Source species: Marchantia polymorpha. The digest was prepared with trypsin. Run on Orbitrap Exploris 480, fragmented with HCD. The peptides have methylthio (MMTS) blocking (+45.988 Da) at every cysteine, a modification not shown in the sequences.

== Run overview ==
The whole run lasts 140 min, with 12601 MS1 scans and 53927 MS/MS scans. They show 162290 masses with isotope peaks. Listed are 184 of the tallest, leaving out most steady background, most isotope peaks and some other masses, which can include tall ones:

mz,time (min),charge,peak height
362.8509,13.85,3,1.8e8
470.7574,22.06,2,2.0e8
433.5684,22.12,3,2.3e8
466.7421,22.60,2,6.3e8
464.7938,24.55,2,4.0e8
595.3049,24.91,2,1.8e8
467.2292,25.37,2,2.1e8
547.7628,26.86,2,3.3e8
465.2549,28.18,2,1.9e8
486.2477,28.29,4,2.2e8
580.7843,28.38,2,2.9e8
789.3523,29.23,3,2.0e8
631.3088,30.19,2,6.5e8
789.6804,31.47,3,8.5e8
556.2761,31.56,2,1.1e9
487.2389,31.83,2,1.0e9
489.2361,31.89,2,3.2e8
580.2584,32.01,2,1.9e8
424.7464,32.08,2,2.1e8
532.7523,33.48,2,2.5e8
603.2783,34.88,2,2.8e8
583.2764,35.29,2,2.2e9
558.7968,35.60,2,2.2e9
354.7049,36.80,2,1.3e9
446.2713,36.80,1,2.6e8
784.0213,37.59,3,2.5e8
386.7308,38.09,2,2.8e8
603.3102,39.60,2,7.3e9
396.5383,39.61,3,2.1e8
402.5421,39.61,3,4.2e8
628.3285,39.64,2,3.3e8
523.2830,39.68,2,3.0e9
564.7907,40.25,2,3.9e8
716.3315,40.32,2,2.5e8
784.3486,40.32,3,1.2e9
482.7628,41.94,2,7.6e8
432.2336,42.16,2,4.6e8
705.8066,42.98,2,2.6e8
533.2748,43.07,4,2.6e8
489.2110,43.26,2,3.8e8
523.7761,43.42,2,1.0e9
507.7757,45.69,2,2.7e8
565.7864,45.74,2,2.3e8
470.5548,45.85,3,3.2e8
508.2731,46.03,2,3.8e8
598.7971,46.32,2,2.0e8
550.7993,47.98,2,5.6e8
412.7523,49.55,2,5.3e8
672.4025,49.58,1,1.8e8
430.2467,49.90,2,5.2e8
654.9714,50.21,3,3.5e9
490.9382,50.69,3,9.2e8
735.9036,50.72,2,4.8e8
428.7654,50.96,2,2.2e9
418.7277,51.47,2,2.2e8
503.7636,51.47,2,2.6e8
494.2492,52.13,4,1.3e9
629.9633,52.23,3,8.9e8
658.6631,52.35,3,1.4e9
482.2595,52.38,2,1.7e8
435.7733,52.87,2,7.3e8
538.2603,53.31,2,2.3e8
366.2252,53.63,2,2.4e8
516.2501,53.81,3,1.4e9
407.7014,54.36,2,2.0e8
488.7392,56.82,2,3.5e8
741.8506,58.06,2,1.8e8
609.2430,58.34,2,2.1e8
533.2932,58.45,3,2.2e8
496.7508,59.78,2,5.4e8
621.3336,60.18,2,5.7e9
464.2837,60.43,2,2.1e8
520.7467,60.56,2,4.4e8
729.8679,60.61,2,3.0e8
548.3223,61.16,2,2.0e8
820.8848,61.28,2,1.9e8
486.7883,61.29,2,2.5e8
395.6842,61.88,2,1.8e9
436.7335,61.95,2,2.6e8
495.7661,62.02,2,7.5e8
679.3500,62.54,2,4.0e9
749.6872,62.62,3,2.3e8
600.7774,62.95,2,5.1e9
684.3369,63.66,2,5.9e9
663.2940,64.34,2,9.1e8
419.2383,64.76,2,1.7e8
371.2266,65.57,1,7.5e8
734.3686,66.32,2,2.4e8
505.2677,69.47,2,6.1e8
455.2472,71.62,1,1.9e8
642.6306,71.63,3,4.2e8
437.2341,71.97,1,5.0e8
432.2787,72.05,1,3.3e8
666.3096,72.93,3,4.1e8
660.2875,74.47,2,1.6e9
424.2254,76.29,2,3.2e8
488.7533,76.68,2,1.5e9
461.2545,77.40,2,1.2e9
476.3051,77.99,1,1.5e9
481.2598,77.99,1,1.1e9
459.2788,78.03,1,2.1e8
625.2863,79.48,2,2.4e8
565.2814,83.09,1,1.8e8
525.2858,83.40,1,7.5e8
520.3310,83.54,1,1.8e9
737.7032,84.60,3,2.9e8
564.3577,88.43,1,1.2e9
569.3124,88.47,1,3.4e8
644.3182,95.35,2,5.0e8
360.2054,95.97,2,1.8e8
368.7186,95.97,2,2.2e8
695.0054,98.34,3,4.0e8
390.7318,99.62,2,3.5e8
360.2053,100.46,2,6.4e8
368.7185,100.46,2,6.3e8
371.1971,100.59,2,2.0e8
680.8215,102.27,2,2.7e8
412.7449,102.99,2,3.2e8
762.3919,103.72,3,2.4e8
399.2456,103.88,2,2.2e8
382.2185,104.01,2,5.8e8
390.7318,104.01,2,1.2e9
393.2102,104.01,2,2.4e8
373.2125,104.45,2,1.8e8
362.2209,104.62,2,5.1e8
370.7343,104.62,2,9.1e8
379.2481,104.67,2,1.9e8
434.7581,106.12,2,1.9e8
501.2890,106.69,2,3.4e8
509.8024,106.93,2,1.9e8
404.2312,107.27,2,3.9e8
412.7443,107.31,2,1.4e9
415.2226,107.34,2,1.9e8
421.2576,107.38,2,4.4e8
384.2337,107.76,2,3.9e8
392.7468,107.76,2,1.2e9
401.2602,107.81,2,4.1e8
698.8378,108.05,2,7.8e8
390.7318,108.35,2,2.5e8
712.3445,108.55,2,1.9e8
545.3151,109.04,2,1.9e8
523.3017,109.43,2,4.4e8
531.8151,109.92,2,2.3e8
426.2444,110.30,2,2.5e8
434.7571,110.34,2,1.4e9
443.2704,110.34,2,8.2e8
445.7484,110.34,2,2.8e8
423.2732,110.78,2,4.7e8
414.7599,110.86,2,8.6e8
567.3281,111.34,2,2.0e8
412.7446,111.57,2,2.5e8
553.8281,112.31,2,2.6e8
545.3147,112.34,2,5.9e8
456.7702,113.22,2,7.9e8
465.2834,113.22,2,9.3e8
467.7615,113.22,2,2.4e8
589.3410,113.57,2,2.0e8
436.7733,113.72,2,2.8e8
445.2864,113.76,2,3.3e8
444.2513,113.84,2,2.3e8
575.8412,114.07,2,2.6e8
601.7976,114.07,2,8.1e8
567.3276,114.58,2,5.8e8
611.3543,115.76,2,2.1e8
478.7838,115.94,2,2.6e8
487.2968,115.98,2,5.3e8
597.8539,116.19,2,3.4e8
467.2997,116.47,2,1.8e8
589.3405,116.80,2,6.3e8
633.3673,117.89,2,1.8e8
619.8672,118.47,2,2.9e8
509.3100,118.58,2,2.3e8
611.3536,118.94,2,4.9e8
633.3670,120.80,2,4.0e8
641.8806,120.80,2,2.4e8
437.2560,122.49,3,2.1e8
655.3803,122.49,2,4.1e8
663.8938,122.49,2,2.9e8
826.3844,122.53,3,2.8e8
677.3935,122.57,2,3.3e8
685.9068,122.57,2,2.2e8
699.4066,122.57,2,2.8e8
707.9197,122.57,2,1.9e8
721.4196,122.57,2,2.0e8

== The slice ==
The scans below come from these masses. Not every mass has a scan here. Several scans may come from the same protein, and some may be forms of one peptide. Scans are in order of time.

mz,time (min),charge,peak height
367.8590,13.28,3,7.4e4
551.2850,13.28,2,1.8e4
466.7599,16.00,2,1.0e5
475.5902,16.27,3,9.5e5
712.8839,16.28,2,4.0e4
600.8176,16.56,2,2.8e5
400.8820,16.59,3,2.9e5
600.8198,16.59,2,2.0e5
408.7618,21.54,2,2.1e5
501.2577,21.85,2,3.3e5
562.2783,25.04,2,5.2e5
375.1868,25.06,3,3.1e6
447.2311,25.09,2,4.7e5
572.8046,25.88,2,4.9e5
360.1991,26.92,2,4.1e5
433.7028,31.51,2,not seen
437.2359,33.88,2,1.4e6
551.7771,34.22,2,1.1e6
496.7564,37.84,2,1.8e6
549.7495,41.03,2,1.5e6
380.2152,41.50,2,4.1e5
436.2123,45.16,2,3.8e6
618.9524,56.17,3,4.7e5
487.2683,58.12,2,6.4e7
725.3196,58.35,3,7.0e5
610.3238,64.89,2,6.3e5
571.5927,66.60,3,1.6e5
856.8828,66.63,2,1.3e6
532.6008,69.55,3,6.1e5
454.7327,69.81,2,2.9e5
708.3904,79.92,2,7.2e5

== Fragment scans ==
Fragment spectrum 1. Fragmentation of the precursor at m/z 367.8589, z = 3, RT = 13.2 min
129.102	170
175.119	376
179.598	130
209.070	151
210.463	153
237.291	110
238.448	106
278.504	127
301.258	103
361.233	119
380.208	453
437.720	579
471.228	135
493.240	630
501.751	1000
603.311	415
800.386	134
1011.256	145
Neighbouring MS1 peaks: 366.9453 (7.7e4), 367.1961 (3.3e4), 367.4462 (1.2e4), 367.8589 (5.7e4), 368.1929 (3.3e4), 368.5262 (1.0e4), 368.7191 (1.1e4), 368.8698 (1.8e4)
Leading candidate: VQDRPTTER
Estimated confidence: 95%
Fragment annotation: y1+ (175.12) | y6++ (380.21) | y7++ (437.72) | y8-NH3++ (493.24) | y8++ (501.75) | y5+ (603.31)

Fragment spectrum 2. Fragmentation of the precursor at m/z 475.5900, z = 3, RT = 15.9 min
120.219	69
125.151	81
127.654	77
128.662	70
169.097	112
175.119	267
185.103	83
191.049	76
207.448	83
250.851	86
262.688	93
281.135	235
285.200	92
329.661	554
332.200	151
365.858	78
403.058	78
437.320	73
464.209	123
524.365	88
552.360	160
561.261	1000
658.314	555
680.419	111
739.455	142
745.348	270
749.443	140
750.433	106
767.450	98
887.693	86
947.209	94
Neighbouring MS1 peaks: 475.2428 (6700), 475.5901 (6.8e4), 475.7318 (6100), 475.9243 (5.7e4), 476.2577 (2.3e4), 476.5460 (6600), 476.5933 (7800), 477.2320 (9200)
Leading candidate: KRPAVQSPPSSDR
Estimated confidence: 99%
Fragment annotation: internal PA (169.10) | y1+ (175.12) | y5++ (281.14) | b2+ (285.20) | y6++ (329.66) | b6-NH3++ (332.20) | y4+ (464.21) | a5+ (524.37) | b5+ (552.36) | y5+ (561.26) | y6+ (658.31) | b6+ (680.42) | a7+ (739.46) | y7+ (745.35) | b7-H2O+ (749.44) | b7+ (767.45)

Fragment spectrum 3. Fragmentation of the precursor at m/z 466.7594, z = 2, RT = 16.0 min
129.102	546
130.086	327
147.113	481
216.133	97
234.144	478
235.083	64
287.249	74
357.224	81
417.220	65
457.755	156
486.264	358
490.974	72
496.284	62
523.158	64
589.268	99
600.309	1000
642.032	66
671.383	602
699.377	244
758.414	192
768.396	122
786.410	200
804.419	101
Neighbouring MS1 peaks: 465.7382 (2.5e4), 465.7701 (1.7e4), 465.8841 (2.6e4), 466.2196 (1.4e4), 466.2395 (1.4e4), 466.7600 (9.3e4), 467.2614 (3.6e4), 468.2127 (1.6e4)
Leading candidate: RSIENVSK
Estimated confidence: 98%
Fragment annotation: y1-H2O+ (129.10) | y1-NH3+ (130.09) | y1+ (147.11) | y2-H2O+ (216.13) | y2+ (234.14) | b3+ (357.22) | parent-H2O++ (457.76) | b4+ (486.26) | b5+ (600.31) | a6+ (671.38) | b6+ (699.38) | a7+ (758.41) | b7-H2O+ (768.40) | b7+ (786.41)

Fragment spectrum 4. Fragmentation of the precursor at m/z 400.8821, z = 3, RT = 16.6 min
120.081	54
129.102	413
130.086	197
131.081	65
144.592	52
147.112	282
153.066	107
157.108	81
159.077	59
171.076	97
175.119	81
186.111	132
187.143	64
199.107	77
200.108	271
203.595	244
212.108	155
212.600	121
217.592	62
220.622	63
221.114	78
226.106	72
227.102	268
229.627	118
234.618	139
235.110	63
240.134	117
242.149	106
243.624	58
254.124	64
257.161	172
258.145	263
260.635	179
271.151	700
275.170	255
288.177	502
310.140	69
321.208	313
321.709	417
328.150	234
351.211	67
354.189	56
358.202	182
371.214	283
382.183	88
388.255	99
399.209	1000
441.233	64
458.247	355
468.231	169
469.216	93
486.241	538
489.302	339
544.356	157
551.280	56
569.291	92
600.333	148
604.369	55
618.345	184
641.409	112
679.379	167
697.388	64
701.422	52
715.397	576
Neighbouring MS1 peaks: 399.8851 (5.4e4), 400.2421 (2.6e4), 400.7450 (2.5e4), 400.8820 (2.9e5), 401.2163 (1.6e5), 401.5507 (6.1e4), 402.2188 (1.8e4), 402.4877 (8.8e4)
Leading candidate: RNQSPETLQK
Estimated confidence: 99%
Fragment annotation: y1-H2O+ (129.10) | y1-NH3+ (130.09) | y1+ (147.11) | internal PE-CO (199.11) | b3++ (200.11) | internal PE (227.10) | b4-H2O++ (234.62) | b4-NH3++ (235.11) | internal LQ (242.15) | b4++ (243.62) | b2-NH3+ (254.12) | y2-H2O+ (257.16) | y2-NH3+ (258.15) | b2+ (271.15) | y2+ (275.17) | internal PET-H2O (310.14) | internal PET (328.15) | y6++ (358.20) | a3+ (371.21) | b3-NH3+ (382.18) | y3+ (388.26) | b3+ (399.21) | internal PETL (441.23) | a4+ (458.25) | b4-H2O+ (468.23) | b4-NH3+ (469.22) | b4+ (486.24) | y4+ (489.30) | internal PETLQ (569.29) | y5-H2O+ (600.33) | y5+ (618.35) | y6-H2O+ (697.39) | y6+ (715.40)

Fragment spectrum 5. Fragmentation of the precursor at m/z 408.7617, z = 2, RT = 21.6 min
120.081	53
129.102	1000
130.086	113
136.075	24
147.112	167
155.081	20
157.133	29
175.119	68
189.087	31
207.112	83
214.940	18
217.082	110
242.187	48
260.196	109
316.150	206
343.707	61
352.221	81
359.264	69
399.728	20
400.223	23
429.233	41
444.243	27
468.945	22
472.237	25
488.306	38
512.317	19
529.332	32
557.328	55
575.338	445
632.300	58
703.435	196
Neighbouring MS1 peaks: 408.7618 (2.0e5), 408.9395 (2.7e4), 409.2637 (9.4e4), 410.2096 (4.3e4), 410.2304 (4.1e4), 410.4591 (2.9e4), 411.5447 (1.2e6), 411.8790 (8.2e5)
Leading candidate: LKSEVLK
Estimated confidence: 98%
Fragment annotation: y1-H2O+ (129.10) | y1-NH3+ (130.09) | y1+ (147.11) | internal SE-CO (189.09) | internal SE (217.08) | b2+ (242.19) | y2+ (260.20) | internal SEV (316.15) | y6-NH3++ (343.71) | y6++ (352.22) | y3+ (359.26) | internal SEVL (429.23) | internal KSEV (444.24) | y4+ (488.31) | a5+ (529.33) | b5+ (557.33) | y5+ (575.34) | y6+ (703.44)

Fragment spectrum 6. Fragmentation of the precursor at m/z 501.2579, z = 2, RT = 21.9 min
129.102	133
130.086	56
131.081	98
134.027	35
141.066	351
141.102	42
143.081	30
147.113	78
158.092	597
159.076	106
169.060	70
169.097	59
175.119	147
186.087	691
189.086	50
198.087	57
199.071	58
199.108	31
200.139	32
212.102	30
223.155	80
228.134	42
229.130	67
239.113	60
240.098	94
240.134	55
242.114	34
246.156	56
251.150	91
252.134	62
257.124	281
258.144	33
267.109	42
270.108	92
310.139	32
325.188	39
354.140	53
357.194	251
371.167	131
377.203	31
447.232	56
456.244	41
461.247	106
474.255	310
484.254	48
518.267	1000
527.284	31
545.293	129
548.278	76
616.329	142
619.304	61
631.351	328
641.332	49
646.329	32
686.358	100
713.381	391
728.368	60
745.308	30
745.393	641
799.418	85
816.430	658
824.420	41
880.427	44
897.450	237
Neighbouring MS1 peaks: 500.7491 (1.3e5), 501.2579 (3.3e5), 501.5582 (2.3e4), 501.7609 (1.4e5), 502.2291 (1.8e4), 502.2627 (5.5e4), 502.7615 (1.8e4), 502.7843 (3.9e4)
Leading candidate: NAANIGSQAR
Estimated confidence: 99%
Fragment annotation: internal AA (143.08) | a2+ (158.09) | b2-NH3+ (169.06) | y1+ (175.12) | b2+ (186.09) | internal NI-CO (200.14) | internal NI (228.13) | a3+ (229.13) | b3-H2O+ (239.11) | b3-NH3+ (240.10) | internal IGS-H2O (240.13) | y2+ (246.16) | b3+ (257.12) | internal IGS (258.14) | b4-NH3+ (354.14) | b4+ (371.17) | y4+ (461.25) | b5+ (484.25) | y5+ (518.27) | y6+ (631.35) | y7-NH3+ (728.37) | y7+ (745.39) | y8+ (816.43)

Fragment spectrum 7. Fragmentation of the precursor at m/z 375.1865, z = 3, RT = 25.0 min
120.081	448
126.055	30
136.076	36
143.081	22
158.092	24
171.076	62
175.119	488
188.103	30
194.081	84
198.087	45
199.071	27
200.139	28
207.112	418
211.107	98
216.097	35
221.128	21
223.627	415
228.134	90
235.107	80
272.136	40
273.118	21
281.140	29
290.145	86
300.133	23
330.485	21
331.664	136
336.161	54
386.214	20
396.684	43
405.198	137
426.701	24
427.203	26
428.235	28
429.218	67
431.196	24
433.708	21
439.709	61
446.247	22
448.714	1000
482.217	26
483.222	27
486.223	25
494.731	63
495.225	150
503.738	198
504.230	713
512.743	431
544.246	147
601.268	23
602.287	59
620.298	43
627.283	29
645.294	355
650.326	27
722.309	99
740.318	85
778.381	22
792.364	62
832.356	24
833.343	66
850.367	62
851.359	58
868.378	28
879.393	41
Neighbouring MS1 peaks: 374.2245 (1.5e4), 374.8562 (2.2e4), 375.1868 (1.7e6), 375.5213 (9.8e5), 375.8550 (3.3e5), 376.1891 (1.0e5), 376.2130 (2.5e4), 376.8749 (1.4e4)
Leading candidate: VQSFTDRDR
Estimated confidence: 99%
Fragment annotation: imm F (120.08) | y1-NH3+ (158.09) | y1+ (175.12) | internal QS-CO (188.10) | internal QS-H2O (198.09) | a2+ (200.14) | internal SF-CO (207.11) | b2-NH3+ (211.11) | internal QS (216.10) | y3++ (223.63) | b2+ (228.13) | internal SF (235.11) | y2-H2O+ (272.14) | y2-NH3+ (273.12) | y4++ (281.14) | y2+ (290.15) | y5++ (331.66) | y6-NH3++ (396.68) | y6++ (405.20) | y3-H2O+ (428.24) | y3-NH3+ (429.22) | y7-H2O++ (439.71) | y3+ (446.25) | y7++ (448.71) | y8-H2O++ (503.74) | y8-NH3++ (504.23) | y8++ (512.74) | y4-NH3+ (544.25) | y5-NH3+ (645.29) | y6-NH3+ (792.36) | y7-NH3+ (879.39)

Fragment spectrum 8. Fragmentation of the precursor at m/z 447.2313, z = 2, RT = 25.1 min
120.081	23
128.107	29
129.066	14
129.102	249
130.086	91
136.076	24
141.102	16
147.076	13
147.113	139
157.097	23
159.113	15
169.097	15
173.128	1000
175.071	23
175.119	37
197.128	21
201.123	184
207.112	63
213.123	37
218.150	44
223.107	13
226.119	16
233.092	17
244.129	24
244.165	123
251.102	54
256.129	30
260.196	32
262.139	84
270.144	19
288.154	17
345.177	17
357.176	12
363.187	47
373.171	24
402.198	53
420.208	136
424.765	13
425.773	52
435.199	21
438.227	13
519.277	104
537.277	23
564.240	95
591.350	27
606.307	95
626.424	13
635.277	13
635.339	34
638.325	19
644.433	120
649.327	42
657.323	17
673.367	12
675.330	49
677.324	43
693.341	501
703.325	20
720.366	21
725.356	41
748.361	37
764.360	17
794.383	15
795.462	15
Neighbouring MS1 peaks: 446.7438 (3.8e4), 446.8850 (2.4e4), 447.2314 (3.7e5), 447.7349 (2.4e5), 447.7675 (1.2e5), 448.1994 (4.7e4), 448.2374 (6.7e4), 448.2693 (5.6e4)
Leading candidate: SLSSVGTDK
Estimated confidence: 99%
Fragment annotation: y1-H2O+ (129.10) | y1-NH3+ (130.09) | internal SS-CO (147.08) | y1+ (147.11) | internal VG (157.10) | a2+ (173.13) | internal SS (175.07) | b2+ (201.12) | y2-H2O+ (244.13) | y2+ (262.14) | b3-H2O+ (270.14) | b3+ (288.15) | y3-H2O+ (345.18) | b4-H2O+ (357.18) | y3+ (363.19) | internal VGTD (373.17) | y4-H2O+ (402.20) | y4+ (420.21) | parent-H2O++ (438.23) | y5+ (519.28) | y6+ (606.31) | y7-H2O+ (675.33) | y7+ (693.34)

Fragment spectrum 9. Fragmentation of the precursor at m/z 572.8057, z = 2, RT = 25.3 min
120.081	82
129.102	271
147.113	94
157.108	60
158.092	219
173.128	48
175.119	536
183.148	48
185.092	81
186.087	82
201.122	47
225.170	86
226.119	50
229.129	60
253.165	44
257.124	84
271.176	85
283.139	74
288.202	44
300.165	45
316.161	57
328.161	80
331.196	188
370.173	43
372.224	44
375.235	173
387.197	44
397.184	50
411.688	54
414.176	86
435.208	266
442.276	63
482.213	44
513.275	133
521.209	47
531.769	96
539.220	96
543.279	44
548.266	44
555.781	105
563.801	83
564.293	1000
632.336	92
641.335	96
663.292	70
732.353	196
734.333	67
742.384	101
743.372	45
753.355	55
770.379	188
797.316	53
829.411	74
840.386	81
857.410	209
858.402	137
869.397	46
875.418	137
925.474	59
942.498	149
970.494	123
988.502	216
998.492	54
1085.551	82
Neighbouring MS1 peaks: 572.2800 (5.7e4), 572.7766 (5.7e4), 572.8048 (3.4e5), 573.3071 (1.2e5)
Leading candidate: RLNEQESLR
Estimated confidence: 99%
Fragment annotation: y1-H2O+ (157.11) | y1-NH3+ (158.09) | internal SL-CO (173.13) | y1+ (175.12) | internal SL (201.12) | b2-NH3+ (253.17) | y2-NH3+ (271.18) | y2+ (288.20) | y3+ (375.24) | b4+ (513.28) | parent-H2O++ (563.80) | parent-NH3++ (564.29) | y5+ (632.34) | b5+ (641.34) | a6+ (742.38) | y6-H2O+ (743.37) | b6-NH3+ (753.36) | b6+ (770.38) | a7+ (829.41) | b7-NH3+ (840.39) | b7+ (857.41) | y7-NH3+ (858.40) | y7+ (875.42) | a8+ (942.50) | b8+ (970.49) | y8+ (988.50)

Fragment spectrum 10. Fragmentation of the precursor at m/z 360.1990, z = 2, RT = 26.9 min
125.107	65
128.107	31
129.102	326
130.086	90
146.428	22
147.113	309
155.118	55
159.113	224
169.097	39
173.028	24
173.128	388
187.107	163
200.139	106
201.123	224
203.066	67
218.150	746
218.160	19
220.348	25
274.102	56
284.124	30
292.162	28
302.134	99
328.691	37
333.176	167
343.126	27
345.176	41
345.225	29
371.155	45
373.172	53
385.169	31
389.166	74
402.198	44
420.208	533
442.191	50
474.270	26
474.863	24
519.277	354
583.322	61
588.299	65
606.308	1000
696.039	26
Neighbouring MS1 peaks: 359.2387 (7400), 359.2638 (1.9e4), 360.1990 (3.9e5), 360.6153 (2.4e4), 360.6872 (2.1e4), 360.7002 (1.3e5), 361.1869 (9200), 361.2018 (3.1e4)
Leading candidate: LSVSDAK
Estimated confidence: 99%
Fragment annotation: y1-H2O+ (129.10) | y1-NH3+ (130.09) | y1+ (147.11) | internal SV-CO (159.11) | internal SV-H2O (169.10) | a2+ (173.13) | internal SV (187.11) | y2-H2O+ (200.14) | b2+ (201.12) | internal SD (203.07) | y2+ (218.15) | internal SDA (274.10) | internal VSD-H2O (284.12) | internal VSD (302.13) | y3+ (333.18) | internal VSDA (373.17) | internal SVSD (389.17) | y4-H2O+ (402.20) | y4+ (420.21) | y5+ (519.28) | y6-H2O+ (588.30) | y6+ (606.31)

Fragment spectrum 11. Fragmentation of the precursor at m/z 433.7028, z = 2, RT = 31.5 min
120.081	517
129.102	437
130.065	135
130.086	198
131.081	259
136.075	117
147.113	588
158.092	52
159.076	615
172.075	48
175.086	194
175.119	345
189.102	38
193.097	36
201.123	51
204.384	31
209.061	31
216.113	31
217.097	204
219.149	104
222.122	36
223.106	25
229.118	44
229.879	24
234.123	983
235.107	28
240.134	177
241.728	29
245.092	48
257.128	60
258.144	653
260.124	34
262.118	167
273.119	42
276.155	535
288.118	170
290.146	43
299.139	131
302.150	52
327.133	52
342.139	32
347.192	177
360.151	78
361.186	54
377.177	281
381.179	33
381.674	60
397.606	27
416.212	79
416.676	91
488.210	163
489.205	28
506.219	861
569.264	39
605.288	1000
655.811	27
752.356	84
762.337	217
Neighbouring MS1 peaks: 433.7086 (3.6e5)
Leading candidate: NFVESDR
Estimated confidence: 99%
Fragment annotation: imm F (120.08) | y1-NH3+ (158.09) | y1+ (175.12) | internal VE-CO (201.12) | internal VE (229.12) | a2+ (234.12) | b2-NH3+ (245.09) | b2+ (262.12) | y2-NH3+ (273.12) | y2+ (290.15) | y3-NH3+ (360.15) | b3+ (361.19) | y3+ (377.18) | y4-H2O+ (488.21) | y4+ (506.22) | y5+ (605.29) | y6+ (752.36)

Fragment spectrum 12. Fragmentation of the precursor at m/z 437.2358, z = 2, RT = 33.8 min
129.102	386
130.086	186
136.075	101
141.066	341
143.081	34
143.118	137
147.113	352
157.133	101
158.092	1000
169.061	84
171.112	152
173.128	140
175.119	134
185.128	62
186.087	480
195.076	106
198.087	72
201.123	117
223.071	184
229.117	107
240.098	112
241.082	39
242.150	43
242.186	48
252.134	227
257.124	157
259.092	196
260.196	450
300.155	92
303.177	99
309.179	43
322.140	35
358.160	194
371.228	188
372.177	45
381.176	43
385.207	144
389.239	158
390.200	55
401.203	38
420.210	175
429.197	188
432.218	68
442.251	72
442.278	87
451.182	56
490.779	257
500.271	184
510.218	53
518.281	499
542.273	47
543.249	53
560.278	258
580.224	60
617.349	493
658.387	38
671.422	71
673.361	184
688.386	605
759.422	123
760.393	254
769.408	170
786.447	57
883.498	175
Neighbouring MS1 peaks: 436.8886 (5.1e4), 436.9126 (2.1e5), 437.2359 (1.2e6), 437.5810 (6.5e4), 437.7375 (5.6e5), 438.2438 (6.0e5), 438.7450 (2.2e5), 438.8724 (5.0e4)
Leading candidate: NAAVEELK
Estimated confidence: 99%
Fragment annotation: y1-H2O+ (129.10) | y1-NH3+ (130.09) | internal AA (143.08) | internal AV-CO (143.12) | y1+ (147.11) | a2+ (158.09) | b2-NH3+ (169.06) | internal AV (171.11) | b2+ (186.09) | internal VE-CO (201.12) | internal VE (229.12) | b3-NH3+ (240.10) | internal EE-H2O (241.08) | internal AAV (242.15) | y2-H2O+ (242.19) | b3+ (257.12) | internal EE (259.09) | y2+ (260.20) | internal AVE (300.16) | y5++ (309.18) | internal VEE (358.16) | y3-H2O+ (371.23) | internal EEL (372.18) | y3+ (389.24) | internal AVEE (429.20) | y4-H2O+ (500.27) | y4+ (518.28) | y5+ (617.35) | y6+ (688.39) | y7+ (759.42)

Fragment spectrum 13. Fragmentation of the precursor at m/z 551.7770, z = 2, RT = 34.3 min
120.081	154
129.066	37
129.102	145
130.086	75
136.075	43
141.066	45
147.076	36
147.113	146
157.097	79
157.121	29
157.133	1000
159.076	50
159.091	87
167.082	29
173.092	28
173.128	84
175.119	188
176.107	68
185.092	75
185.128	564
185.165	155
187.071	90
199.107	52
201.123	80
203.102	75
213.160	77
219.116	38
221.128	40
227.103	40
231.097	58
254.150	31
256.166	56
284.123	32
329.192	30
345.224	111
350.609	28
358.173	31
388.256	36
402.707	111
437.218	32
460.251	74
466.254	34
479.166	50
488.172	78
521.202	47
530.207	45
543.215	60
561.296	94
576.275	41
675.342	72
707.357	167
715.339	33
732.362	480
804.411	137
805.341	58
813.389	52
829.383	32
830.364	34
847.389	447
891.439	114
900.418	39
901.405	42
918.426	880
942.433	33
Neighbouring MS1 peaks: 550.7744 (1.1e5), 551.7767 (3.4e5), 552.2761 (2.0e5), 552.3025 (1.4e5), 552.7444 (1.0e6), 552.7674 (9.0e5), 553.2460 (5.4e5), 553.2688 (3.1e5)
Leading candidate: ALADGNTDAVR
Estimated confidence: 99%
Fragment annotation: a2+ (157.13) | internal AD-CO (159.08) | y1+ (175.12) | b2+ (185.13) | internal AD (187.07) | b3+ (256.17) | y3+ (345.22) | y7-NH3++ (358.17) | y4+ (460.25) | y5+ (561.30) | y6+ (675.34) | y7-NH3+ (715.34) | y7+ (732.36) | y8-NH3+ (830.36) | y8+ (847.39) | y9-H2O+ (900.42) | y9-NH3+ (901.41) | y9+ (918.43)

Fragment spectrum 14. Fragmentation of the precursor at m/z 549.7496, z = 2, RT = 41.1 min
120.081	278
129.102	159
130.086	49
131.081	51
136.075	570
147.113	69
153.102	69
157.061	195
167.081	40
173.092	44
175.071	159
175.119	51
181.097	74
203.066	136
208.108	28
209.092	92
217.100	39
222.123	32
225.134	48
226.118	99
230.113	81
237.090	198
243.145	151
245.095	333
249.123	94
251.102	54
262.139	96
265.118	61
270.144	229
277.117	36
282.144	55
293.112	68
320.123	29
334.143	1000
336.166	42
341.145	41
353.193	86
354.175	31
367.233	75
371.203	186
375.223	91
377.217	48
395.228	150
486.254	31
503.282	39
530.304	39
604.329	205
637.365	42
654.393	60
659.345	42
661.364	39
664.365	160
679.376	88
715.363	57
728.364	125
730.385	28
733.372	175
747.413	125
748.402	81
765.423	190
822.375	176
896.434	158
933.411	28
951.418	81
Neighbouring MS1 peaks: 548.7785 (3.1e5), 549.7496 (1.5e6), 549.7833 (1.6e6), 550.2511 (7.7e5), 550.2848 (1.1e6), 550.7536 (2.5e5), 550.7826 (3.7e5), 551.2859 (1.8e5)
Leading candidate: SDYETQLDK
Estimated confidence: 99%
Fragment annotation: y1-H2O+ (129.10) | y1-NH3+ (130.09) | imm Y (136.08) | y1+ (147.11) | a2+ (175.07) | b2+ (203.07) | y2+ (262.14) | y3+ (375.22) | y4-NH3+ (486.25) | y4+ (503.28) | y5+ (604.33) | y6-H2O+ (715.36) | y6+ (733.37) | y7+ (896.43)
Probably mixed in: NKQPPSIPM[Oxidation]A, 2+, precursor 549.78. Ions: y2+ (237.09) | b2+ (243.15) | y3+ (334.14) | b3+ (371.20) | y7+ (728.36) | b7+ (765.42)

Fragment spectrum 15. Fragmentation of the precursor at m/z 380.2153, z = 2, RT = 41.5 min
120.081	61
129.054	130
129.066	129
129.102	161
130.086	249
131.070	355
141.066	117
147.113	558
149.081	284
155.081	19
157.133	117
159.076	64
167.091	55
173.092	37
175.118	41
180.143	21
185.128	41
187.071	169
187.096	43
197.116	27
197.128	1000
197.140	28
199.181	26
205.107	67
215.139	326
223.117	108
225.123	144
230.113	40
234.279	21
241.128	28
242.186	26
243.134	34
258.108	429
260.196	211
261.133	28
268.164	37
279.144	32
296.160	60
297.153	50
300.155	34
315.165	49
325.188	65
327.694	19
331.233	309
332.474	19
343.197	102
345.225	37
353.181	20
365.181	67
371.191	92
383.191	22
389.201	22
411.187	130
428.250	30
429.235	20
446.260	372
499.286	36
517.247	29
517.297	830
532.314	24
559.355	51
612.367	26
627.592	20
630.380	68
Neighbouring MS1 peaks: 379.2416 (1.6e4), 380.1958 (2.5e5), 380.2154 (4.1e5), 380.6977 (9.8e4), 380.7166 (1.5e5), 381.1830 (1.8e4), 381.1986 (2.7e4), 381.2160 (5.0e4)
Leading candidate: ELADAIK
Estimated confidence: 99%
Fragment annotation: y1-H2O+ (129.10) | y1-NH3+ (130.09) | y1+ (147.11) | internal LA-CO (157.13) | internal AD-CO (159.08) | internal LA (185.13) | internal AD (187.07) | a2+ (215.14) | b2-H2O+ (225.12) | y2-H2O+ (242.19) | b2+ (243.13) | internal ADA (258.11) | y2+ (260.20) | b3-H2O+ (296.16) | internal LAD (300.16) | y3+ (331.23) | internal LADA (371.19) | b4-H2O+ (411.19) | y4-H2O+ (428.25) | y4-NH3+ (429.24) | y4+ (446.26) | y5-H2O+ (499.29) | y5+ (517.30) | y6-H2O+ (612.37) | y6+ (630.38)

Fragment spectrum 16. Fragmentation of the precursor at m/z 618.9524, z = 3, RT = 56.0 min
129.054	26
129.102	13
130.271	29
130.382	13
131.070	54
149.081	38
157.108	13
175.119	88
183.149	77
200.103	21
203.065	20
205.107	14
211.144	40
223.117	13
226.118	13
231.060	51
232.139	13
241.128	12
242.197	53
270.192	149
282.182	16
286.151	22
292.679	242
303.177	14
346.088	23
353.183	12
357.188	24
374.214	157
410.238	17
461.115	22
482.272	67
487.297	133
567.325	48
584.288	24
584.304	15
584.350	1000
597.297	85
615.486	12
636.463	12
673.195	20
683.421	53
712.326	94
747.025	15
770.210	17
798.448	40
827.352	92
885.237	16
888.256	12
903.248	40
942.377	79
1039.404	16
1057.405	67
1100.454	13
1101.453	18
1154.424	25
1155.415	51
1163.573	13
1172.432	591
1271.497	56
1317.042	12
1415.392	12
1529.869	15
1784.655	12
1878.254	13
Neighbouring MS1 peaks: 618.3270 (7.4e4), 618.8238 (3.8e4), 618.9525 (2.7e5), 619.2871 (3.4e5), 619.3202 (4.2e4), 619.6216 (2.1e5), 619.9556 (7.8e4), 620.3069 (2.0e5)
Leading candidate: RIPDDDDDDDVPLAQR
Estimated confidence: 99%
Fragment annotation: y1-H2O+ (157.11) | y1+ (175.12) | internal IP-CO (183.15) | internal AQ (200.10) | internal DD-CO (203.07) | internal IP (211.14) | internal DD (231.06) | a2+ (242.20) | b2+ (270.19) | internal PLA (282.18) | y2-NH3+ (286.15) | y5++ (292.68) | y2+ (303.18) | internal DDD (346.09) | y3-NH3+ (357.19) | y3+ (374.21) | internal PLAQ (410.24) | internal DDDD (461.12) | b4+ (482.27) | y4+ (487.30) | y5-NH3+ (567.33) | y5+ (584.35) | b5+ (597.30) | internal PDDDDD (673.20) | y6+ (683.42) | b6+ (712.33) | y7+ (798.45) | b7+ (827.35) | b8+ (942.38) | b9+ (1057.41) | b10-H2O+ (1154.42) | b10-NH3+ (1155.42) | b10+ (1172.43) | b11+ (1271.50)

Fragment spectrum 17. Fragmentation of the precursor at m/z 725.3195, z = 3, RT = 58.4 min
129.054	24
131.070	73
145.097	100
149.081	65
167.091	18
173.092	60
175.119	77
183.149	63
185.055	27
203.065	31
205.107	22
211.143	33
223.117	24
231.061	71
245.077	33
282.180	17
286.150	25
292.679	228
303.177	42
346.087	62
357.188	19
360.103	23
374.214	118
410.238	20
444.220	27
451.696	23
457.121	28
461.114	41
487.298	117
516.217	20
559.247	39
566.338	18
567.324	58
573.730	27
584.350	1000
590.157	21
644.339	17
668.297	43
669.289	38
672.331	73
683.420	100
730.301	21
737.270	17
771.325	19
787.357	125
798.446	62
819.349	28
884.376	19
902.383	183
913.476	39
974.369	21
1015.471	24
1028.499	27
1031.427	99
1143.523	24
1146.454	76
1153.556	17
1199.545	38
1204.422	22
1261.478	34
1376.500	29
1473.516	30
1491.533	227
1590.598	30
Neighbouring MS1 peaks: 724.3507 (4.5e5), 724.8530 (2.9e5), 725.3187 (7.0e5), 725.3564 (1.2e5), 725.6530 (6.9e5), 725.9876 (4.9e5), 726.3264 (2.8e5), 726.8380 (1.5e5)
Leading candidate: TADRDLDDEDDDDVPLAQR
Estimated confidence: 99%
Fragment annotation: a2+ (145.10) | b2+ (173.09) | y1+ (175.12) | internal PL-CO (183.15) | internal DD-CO (203.07) | internal PL (211.14) | internal DD (231.06) | internal DE (245.08) | internal PLA (282.18) | y2-NH3+ (286.15) | y5++ (292.68) | y2+ (303.18) | internal DDD (346.09) | y3-NH3+ (357.19) | internal DDE (360.10) | y3+ (374.21) | internal PLAQ (410.24) | b4+ (444.22) | b8++ (451.70) | internal DDDD (461.11) | y4+ (487.30) | b9++ (516.22) | b5+ (559.25) | y5-NH3+ (567.32) | b10++ (573.73) | y5+ (584.35) | a6+ (644.34) | b6+ (672.33) | y6+ (683.42) | b13-H2O++ (737.27) | b7+ (787.36) | y7+ (798.45) | b8-H2O+ (884.38) | b8+ (902.38) | y8+ (913.48) | y9+ (1028.50) | b9+ (1031.43) | y10+ (1143.52) | b10+ (1146.45) | b11+ (1261.48) | b12+ (1376.50) | b13-H2O+ (1473.52) | b13+ (1491.53) | b14+ (1590.60)

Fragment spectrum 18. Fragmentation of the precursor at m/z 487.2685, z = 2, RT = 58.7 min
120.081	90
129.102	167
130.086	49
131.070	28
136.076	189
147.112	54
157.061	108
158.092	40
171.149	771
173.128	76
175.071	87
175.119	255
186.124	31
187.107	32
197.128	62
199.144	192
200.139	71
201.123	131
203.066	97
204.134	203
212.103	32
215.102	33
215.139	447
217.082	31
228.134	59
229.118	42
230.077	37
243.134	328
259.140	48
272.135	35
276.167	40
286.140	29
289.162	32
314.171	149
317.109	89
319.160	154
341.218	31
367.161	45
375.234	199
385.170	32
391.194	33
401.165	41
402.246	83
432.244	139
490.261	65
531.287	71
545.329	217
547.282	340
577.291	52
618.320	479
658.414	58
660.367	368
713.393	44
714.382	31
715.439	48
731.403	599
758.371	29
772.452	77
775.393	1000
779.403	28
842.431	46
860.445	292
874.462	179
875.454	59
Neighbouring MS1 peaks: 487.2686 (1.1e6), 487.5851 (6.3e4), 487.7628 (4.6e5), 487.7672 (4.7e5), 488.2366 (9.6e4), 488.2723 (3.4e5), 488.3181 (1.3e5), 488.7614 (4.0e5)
Leading candidate: VVDLGDVTR
Estimated confidence: 99%
Fragment annotation: y1-NH3+ (158.09) | a2+ (171.15) | internal VT-CO (173.13) | y1+ (175.12) | internal VD-CO (187.11) | b2+ (199.14) | internal VT (201.12) | internal VD (215.10) | internal DL (229.12) | y2-NH3+ (259.14) | y2+ (276.17) | internal DLG (286.14) | b3+ (314.17) | y3+ (375.23) | internal DLGD (401.17) | y4+ (490.26) | y5+ (547.28) | y6+ (660.37) | y7-NH3+ (758.37) | y7+ (775.39) | y8+ (874.46)

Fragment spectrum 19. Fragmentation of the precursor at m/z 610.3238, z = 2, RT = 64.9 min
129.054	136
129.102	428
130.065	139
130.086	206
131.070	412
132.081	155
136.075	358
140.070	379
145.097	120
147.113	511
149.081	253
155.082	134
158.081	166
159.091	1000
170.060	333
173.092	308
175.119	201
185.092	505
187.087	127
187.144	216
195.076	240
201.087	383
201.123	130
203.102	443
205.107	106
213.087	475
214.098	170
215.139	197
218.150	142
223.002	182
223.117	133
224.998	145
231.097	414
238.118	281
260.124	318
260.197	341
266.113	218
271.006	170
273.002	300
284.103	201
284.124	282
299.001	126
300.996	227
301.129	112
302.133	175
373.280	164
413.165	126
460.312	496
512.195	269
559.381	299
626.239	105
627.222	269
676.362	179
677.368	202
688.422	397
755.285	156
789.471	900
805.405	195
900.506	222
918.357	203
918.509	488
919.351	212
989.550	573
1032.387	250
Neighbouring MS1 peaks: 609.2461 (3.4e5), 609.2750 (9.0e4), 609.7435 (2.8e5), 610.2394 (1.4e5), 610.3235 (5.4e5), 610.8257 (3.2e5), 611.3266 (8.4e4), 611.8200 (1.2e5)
Leading candidate: ETAETEVSLLK
Estimated confidence: 99%
Fragment annotation: y1-H2O+ (129.10) | y1-NH3+ (130.09) | y1+ (147.11) | a2+ (203.10) | b2-H2O+ (213.09) | b2+ (231.10) | y2+ (260.20) | b3-H2O+ (284.12) | b3+ (302.13) | y3+ (373.28) | b4-H2O+ (413.17) | y4+ (460.31) | y5+ (559.38) | y6+ (688.42) | y7+ (789.47) | y8-H2O+ (900.51) | y8+ (918.51) | y9+ (989.55)

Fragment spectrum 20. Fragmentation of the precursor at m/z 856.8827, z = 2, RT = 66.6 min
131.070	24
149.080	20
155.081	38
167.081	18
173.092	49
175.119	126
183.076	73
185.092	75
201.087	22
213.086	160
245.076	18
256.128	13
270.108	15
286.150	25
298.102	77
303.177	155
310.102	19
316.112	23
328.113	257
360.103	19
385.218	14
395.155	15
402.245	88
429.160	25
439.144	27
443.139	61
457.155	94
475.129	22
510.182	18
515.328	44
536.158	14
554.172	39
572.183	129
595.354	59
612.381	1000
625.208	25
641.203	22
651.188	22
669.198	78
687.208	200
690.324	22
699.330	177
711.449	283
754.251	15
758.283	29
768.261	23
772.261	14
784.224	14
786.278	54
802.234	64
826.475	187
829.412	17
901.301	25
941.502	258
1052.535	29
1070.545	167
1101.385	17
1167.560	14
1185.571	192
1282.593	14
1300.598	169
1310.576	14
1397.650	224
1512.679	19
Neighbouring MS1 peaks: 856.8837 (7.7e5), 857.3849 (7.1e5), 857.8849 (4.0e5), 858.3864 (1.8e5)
Leading candidate: EADPDDEDDVPLVQR
Estimated confidence: 99%
Fragment annotation: a2+ (173.09) | y1+ (175.12) | b2-H2O+ (183.08) | internal DP-CO (185.09) | b2+ (201.09) | internal DP (213.09) | internal DE (245.08) | y2-NH3+ (286.15) | b3-H2O+ (298.10) | y2+ (303.18) | b3+ (316.11) | internal DPD (328.11) | internal DDE (360.10) | y3-NH3+ (385.22) | b4-H2O+ (395.16) | y3+ (402.25) | internal DPDD (443.14) | internal PDDE (457.16) | internal DDED (475.13) | b5-H2O+ (510.18) | y4+ (515.33) | internal PDDED (572.18) | y5-NH3+ (595.35) | y5+ (612.38) | b6-H2O+ (625.21) | internal PDDEDD (687.21) | y12-H2O++ (690.32) | y12++ (699.33) | y6+ (711.45) | b7-H2O+ (754.25) | b7+ (772.26) | y7+ (826.48) | y8+ (941.50) | y9-H2O+ (1052.54) | y9+ (1070.55) | b10+ (1101.39) | y10-H2O+ (1167.56) | y10+ (1185.57) | y11-H2O+ (1282.59) | y11+ (1300.60) | y12+ (1397.65) | y13+ (1512.68)

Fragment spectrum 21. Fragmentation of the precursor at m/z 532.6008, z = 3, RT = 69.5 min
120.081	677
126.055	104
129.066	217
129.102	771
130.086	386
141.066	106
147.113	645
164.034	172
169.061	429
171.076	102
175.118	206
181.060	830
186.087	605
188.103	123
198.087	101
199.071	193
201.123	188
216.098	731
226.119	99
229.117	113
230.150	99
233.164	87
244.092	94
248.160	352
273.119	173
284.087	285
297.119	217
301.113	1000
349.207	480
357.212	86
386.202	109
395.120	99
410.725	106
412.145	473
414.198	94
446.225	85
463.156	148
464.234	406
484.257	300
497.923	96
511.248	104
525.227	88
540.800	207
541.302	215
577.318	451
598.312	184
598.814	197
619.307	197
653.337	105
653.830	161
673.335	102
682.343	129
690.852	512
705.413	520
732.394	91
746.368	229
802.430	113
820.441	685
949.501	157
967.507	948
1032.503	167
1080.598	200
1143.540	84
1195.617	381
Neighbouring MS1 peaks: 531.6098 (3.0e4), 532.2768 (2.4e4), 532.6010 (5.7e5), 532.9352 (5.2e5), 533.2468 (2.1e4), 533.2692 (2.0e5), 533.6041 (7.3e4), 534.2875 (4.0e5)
Leading candidate: SQGQDLFDKLDTTK
Estimated confidence: 99%
Fragment annotation: imm F (120.08) | y1-H2O+ (129.10) | y1-NH3+ (130.09) | y1+ (147.11) | internal QG (186.09) | a2+ (188.10) | b2-H2O+ (198.09) | b2-NH3+ (199.07) | internal DL-CO (201.12) | b2+ (216.10) | internal DL (229.12) | y2-H2O+ (230.15) | internal QD (244.09) | y2+ (248.16) | b3+ (273.12) | internal GQD (301.11) | y3+ (349.21) | internal DKL (357.21) | y7++ (410.73) | internal GQDL (414.20) | y4-H2O+ (446.23) | y4+ (464.23) | y8++ (484.26) | y9++ (540.80) | y9++ iso1 (541.30) | y5+ (577.32) | y10++ (598.31) | y10++ iso1 (598.81) | y11-H2O++ (653.34) | y11-NH3++ (653.83) | y12-NH3++ (682.34) | y12++ (690.85) | y6+ (705.41) | y13-NH3++ (746.37) | y7-H2O+ (802.43) | y7+ (820.44) | y8-H2O+ (949.50) | y8+ (967.51) | y9+ (1080.60) | y10+ (1195.62)

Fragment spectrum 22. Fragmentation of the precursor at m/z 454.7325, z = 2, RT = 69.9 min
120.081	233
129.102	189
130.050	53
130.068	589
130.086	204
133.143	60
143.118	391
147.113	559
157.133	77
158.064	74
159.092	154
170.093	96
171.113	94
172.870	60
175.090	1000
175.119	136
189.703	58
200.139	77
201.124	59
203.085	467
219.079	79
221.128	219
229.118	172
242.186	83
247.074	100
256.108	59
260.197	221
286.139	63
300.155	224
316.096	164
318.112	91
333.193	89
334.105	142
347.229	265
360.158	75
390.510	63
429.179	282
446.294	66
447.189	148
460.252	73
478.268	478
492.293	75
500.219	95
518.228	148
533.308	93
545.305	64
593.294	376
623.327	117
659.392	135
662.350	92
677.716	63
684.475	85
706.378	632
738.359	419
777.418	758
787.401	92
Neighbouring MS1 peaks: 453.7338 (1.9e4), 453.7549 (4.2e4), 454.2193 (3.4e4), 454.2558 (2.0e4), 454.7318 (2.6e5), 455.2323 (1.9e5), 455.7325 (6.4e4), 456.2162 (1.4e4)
Leading candidate: MALDMSIK
Estimated confidence: 99%
Fragment annotation: y1-H2O+ (129.10) | y1-NH3+ (130.09) | y1+ (147.11) | a2+ (175.09) | internal SI (201.12) | b2+ (203.09) | internal MS (219.08) | internal LD (229.12) | y2-H2O+ (242.19) | internal DM (247.07) | y2+ (260.20) | internal ALD (300.16) | internal DMS-H2O (316.10) | internal DMS (334.11) | y3+ (347.23) | internal LDM (360.16) | internal LDMS (447.19) | y4+ (478.27) | y5+ (593.29) | y6+ (706.38) | y7+ (777.42)

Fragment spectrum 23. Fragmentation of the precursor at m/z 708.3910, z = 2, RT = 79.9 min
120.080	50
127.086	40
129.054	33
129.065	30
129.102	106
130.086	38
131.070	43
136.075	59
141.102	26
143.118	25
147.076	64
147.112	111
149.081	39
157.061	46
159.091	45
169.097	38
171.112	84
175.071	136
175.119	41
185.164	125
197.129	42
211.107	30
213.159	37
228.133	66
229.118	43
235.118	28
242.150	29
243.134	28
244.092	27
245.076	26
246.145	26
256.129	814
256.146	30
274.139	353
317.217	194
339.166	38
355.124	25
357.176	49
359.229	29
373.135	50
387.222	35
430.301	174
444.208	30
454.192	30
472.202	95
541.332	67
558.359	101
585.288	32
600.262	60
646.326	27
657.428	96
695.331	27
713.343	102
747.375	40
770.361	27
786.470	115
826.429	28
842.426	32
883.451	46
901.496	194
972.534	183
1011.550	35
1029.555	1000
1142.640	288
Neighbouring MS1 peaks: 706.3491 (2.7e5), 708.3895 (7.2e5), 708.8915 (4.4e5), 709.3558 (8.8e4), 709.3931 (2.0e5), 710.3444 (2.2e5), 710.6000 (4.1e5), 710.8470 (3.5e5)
Leading candidate: SSVIGADEVQIGLK
Estimated confidence: 99%
Fragment annotation: internal GA (129.07) | y1-H2O+ (129.10) | y1-NH3+ (130.09) | internal IG-CO (143.12) | a2+ (147.08) | y1+ (147.11) | b2-H2O+ (157.06) | internal IG (171.11) | b2+ (175.07) | internal VI-CO (185.16) | internal EV-H2O (211.11) | internal VI (213.16) | internal VQ (228.13) | internal EV (229.12) | internal QI (242.15) | internal GAD (244.09) | internal DE (245.08) | a3+ (246.15) | b3-H2O+ (256.13) | b3+ (274.14) | y3+ (317.22) | internal EVQ-H2O (339.17) | internal EVQ (357.18) | a4+ (359.23) | internal GADE (373.14) | b4+ (387.22) | y4+ (430.30) | internal DEVQ (472.20) | y5-NH3+ (541.33) | y5+ (558.36) | y6+ (657.43) | y7+ (786.47) | y8+ (901.50) | y9+ (972.53) | y10-H2O+ (1011.55) | y10+ (1029.56) | y11+ (1142.64)

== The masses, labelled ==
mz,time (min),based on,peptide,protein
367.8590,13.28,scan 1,VQDRPTTER,Uncharacterized protein (A0A176VZB9)
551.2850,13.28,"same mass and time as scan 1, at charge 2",VQDRPTTER,Uncharacterized protein (A0A176VZB9)
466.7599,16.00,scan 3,RSIENVSK,GRIP domain-containing protein (A0A176WEH2)
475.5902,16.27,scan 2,KRPAVQSPPSSDR,DNA topoisomerase I (A0A176WPS1)
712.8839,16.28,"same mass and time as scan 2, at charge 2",KRPAVQSPPSSDR,DNA topoisomerase I (A0A176WPS1)
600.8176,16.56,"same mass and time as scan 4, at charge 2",RNQSPETLQK,DNA topoisomerase I (A0A176WPS1)
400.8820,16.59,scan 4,RNQSPETLQK,DNA topoisomerase I (A0A176WPS1)
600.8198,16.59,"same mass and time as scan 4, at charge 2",RNQSPETLQK,DNA topoisomerase I (A0A176WPS1)
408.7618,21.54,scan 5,LKSEVLK,GRIP domain-containing protein (A0A176WEH2)
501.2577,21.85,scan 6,NAANIGSQAR,Uncharacterized protein (A0A176VZB9)
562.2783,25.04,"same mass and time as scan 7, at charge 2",VQSFTDRDR,Endopeptidase Clp (A0A176WHW8)
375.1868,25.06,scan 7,VQSFTDRDR,Endopeptidase Clp (A0A176WHW8)
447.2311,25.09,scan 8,SLSSVGTDK,RRM domain-containing protein (A0A176WAG8)
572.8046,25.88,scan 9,RLNEQESLR,GRIP domain-containing protein (A0A176WEH2)
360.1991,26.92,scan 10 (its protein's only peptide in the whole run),LSVSDAK,N-acetyltransferase domain-containing protein (A0A176VI34) (rests on one peptide)
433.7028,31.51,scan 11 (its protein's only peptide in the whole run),NFVESDR,EF-hand domain-containing protein (A0A176WRB5) (rests on one peptide)
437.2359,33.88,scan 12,NAAVEELK,GRIP domain-containing protein (A0A176WEH2)
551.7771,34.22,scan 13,ALADGNTDAVR,Uncharacterized protein (A0A176VZB9)
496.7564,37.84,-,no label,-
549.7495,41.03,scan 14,SDYETQLDK,GRIP domain-containing protein (A0A176WEH2)
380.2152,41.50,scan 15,ELADAIK,Uncharacterized protein (A0A176VZB9)
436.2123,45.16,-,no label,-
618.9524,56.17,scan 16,RIPDDDDDDDVPLAQR,DNA topoisomerase I (A0A176WPS1)
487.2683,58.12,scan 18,VVDLGDVTR,Uncharacterized protein (A0A176VZB9)
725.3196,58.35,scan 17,TADRDLDDEDDDDVPLAQR,DNA topoisomerase I (A0A176WPS1)
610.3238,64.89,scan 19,ETAETEVSLLK,Uncharacterized protein (A0A176VZB9)
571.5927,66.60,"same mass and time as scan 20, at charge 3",EADPDDEDDVPLVQR,DNA topoisomerase I (A0A176WPS1)
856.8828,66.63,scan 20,EADPDDEDDVPLVQR,DNA topoisomerase I (A0A176WPS1)
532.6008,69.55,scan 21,SQGQDLFDKLDTTK,DNA topoisomerase I (A0A176WPS1)
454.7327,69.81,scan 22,MALDMSIK,DNA topoisomerase I (A0A176WPS1)
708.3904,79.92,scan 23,SSVIGADEVQIGLK,RRM domain-containing protein (A0A176WAG8)

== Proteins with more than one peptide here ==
- Scans 1, 6, 13, 15, 18 and 19: 6 peptides of Uncharacterized protein (AXG93_903s1110, A0A176VZB9). These scans cover residues 320-330, 897-903, 1227-1237, 1754-1763, 2005-2013 and 2177-2185 of its 2387 residues.
- Scans 2, 4, 16, 17, 20, 21 and 22: 7 peptides of DNA topoisomerase I (AXG93_1247s1150, A0A176WPS1). These scans cover residues 142-156, 297-309, 358-373, 391-409, 814-827, 936-945 and 957-964 of its 1020 residues.
- Scans 3, 5, 9, 12 and 14: 5 peptides of GRIP domain-containing protein (AXG93_2018s1580, A0A176WEH2). These scans cover residues 212-218, 306-322, 389-396 and 432-440 of its 885 residues.
- Scans 8 and 23: 2 peptides of RRM domain-containing protein (AXG93_2090s1190, A0A176WAG8). These scans cover residues 281-289 and 458-471 of its 1027 residues.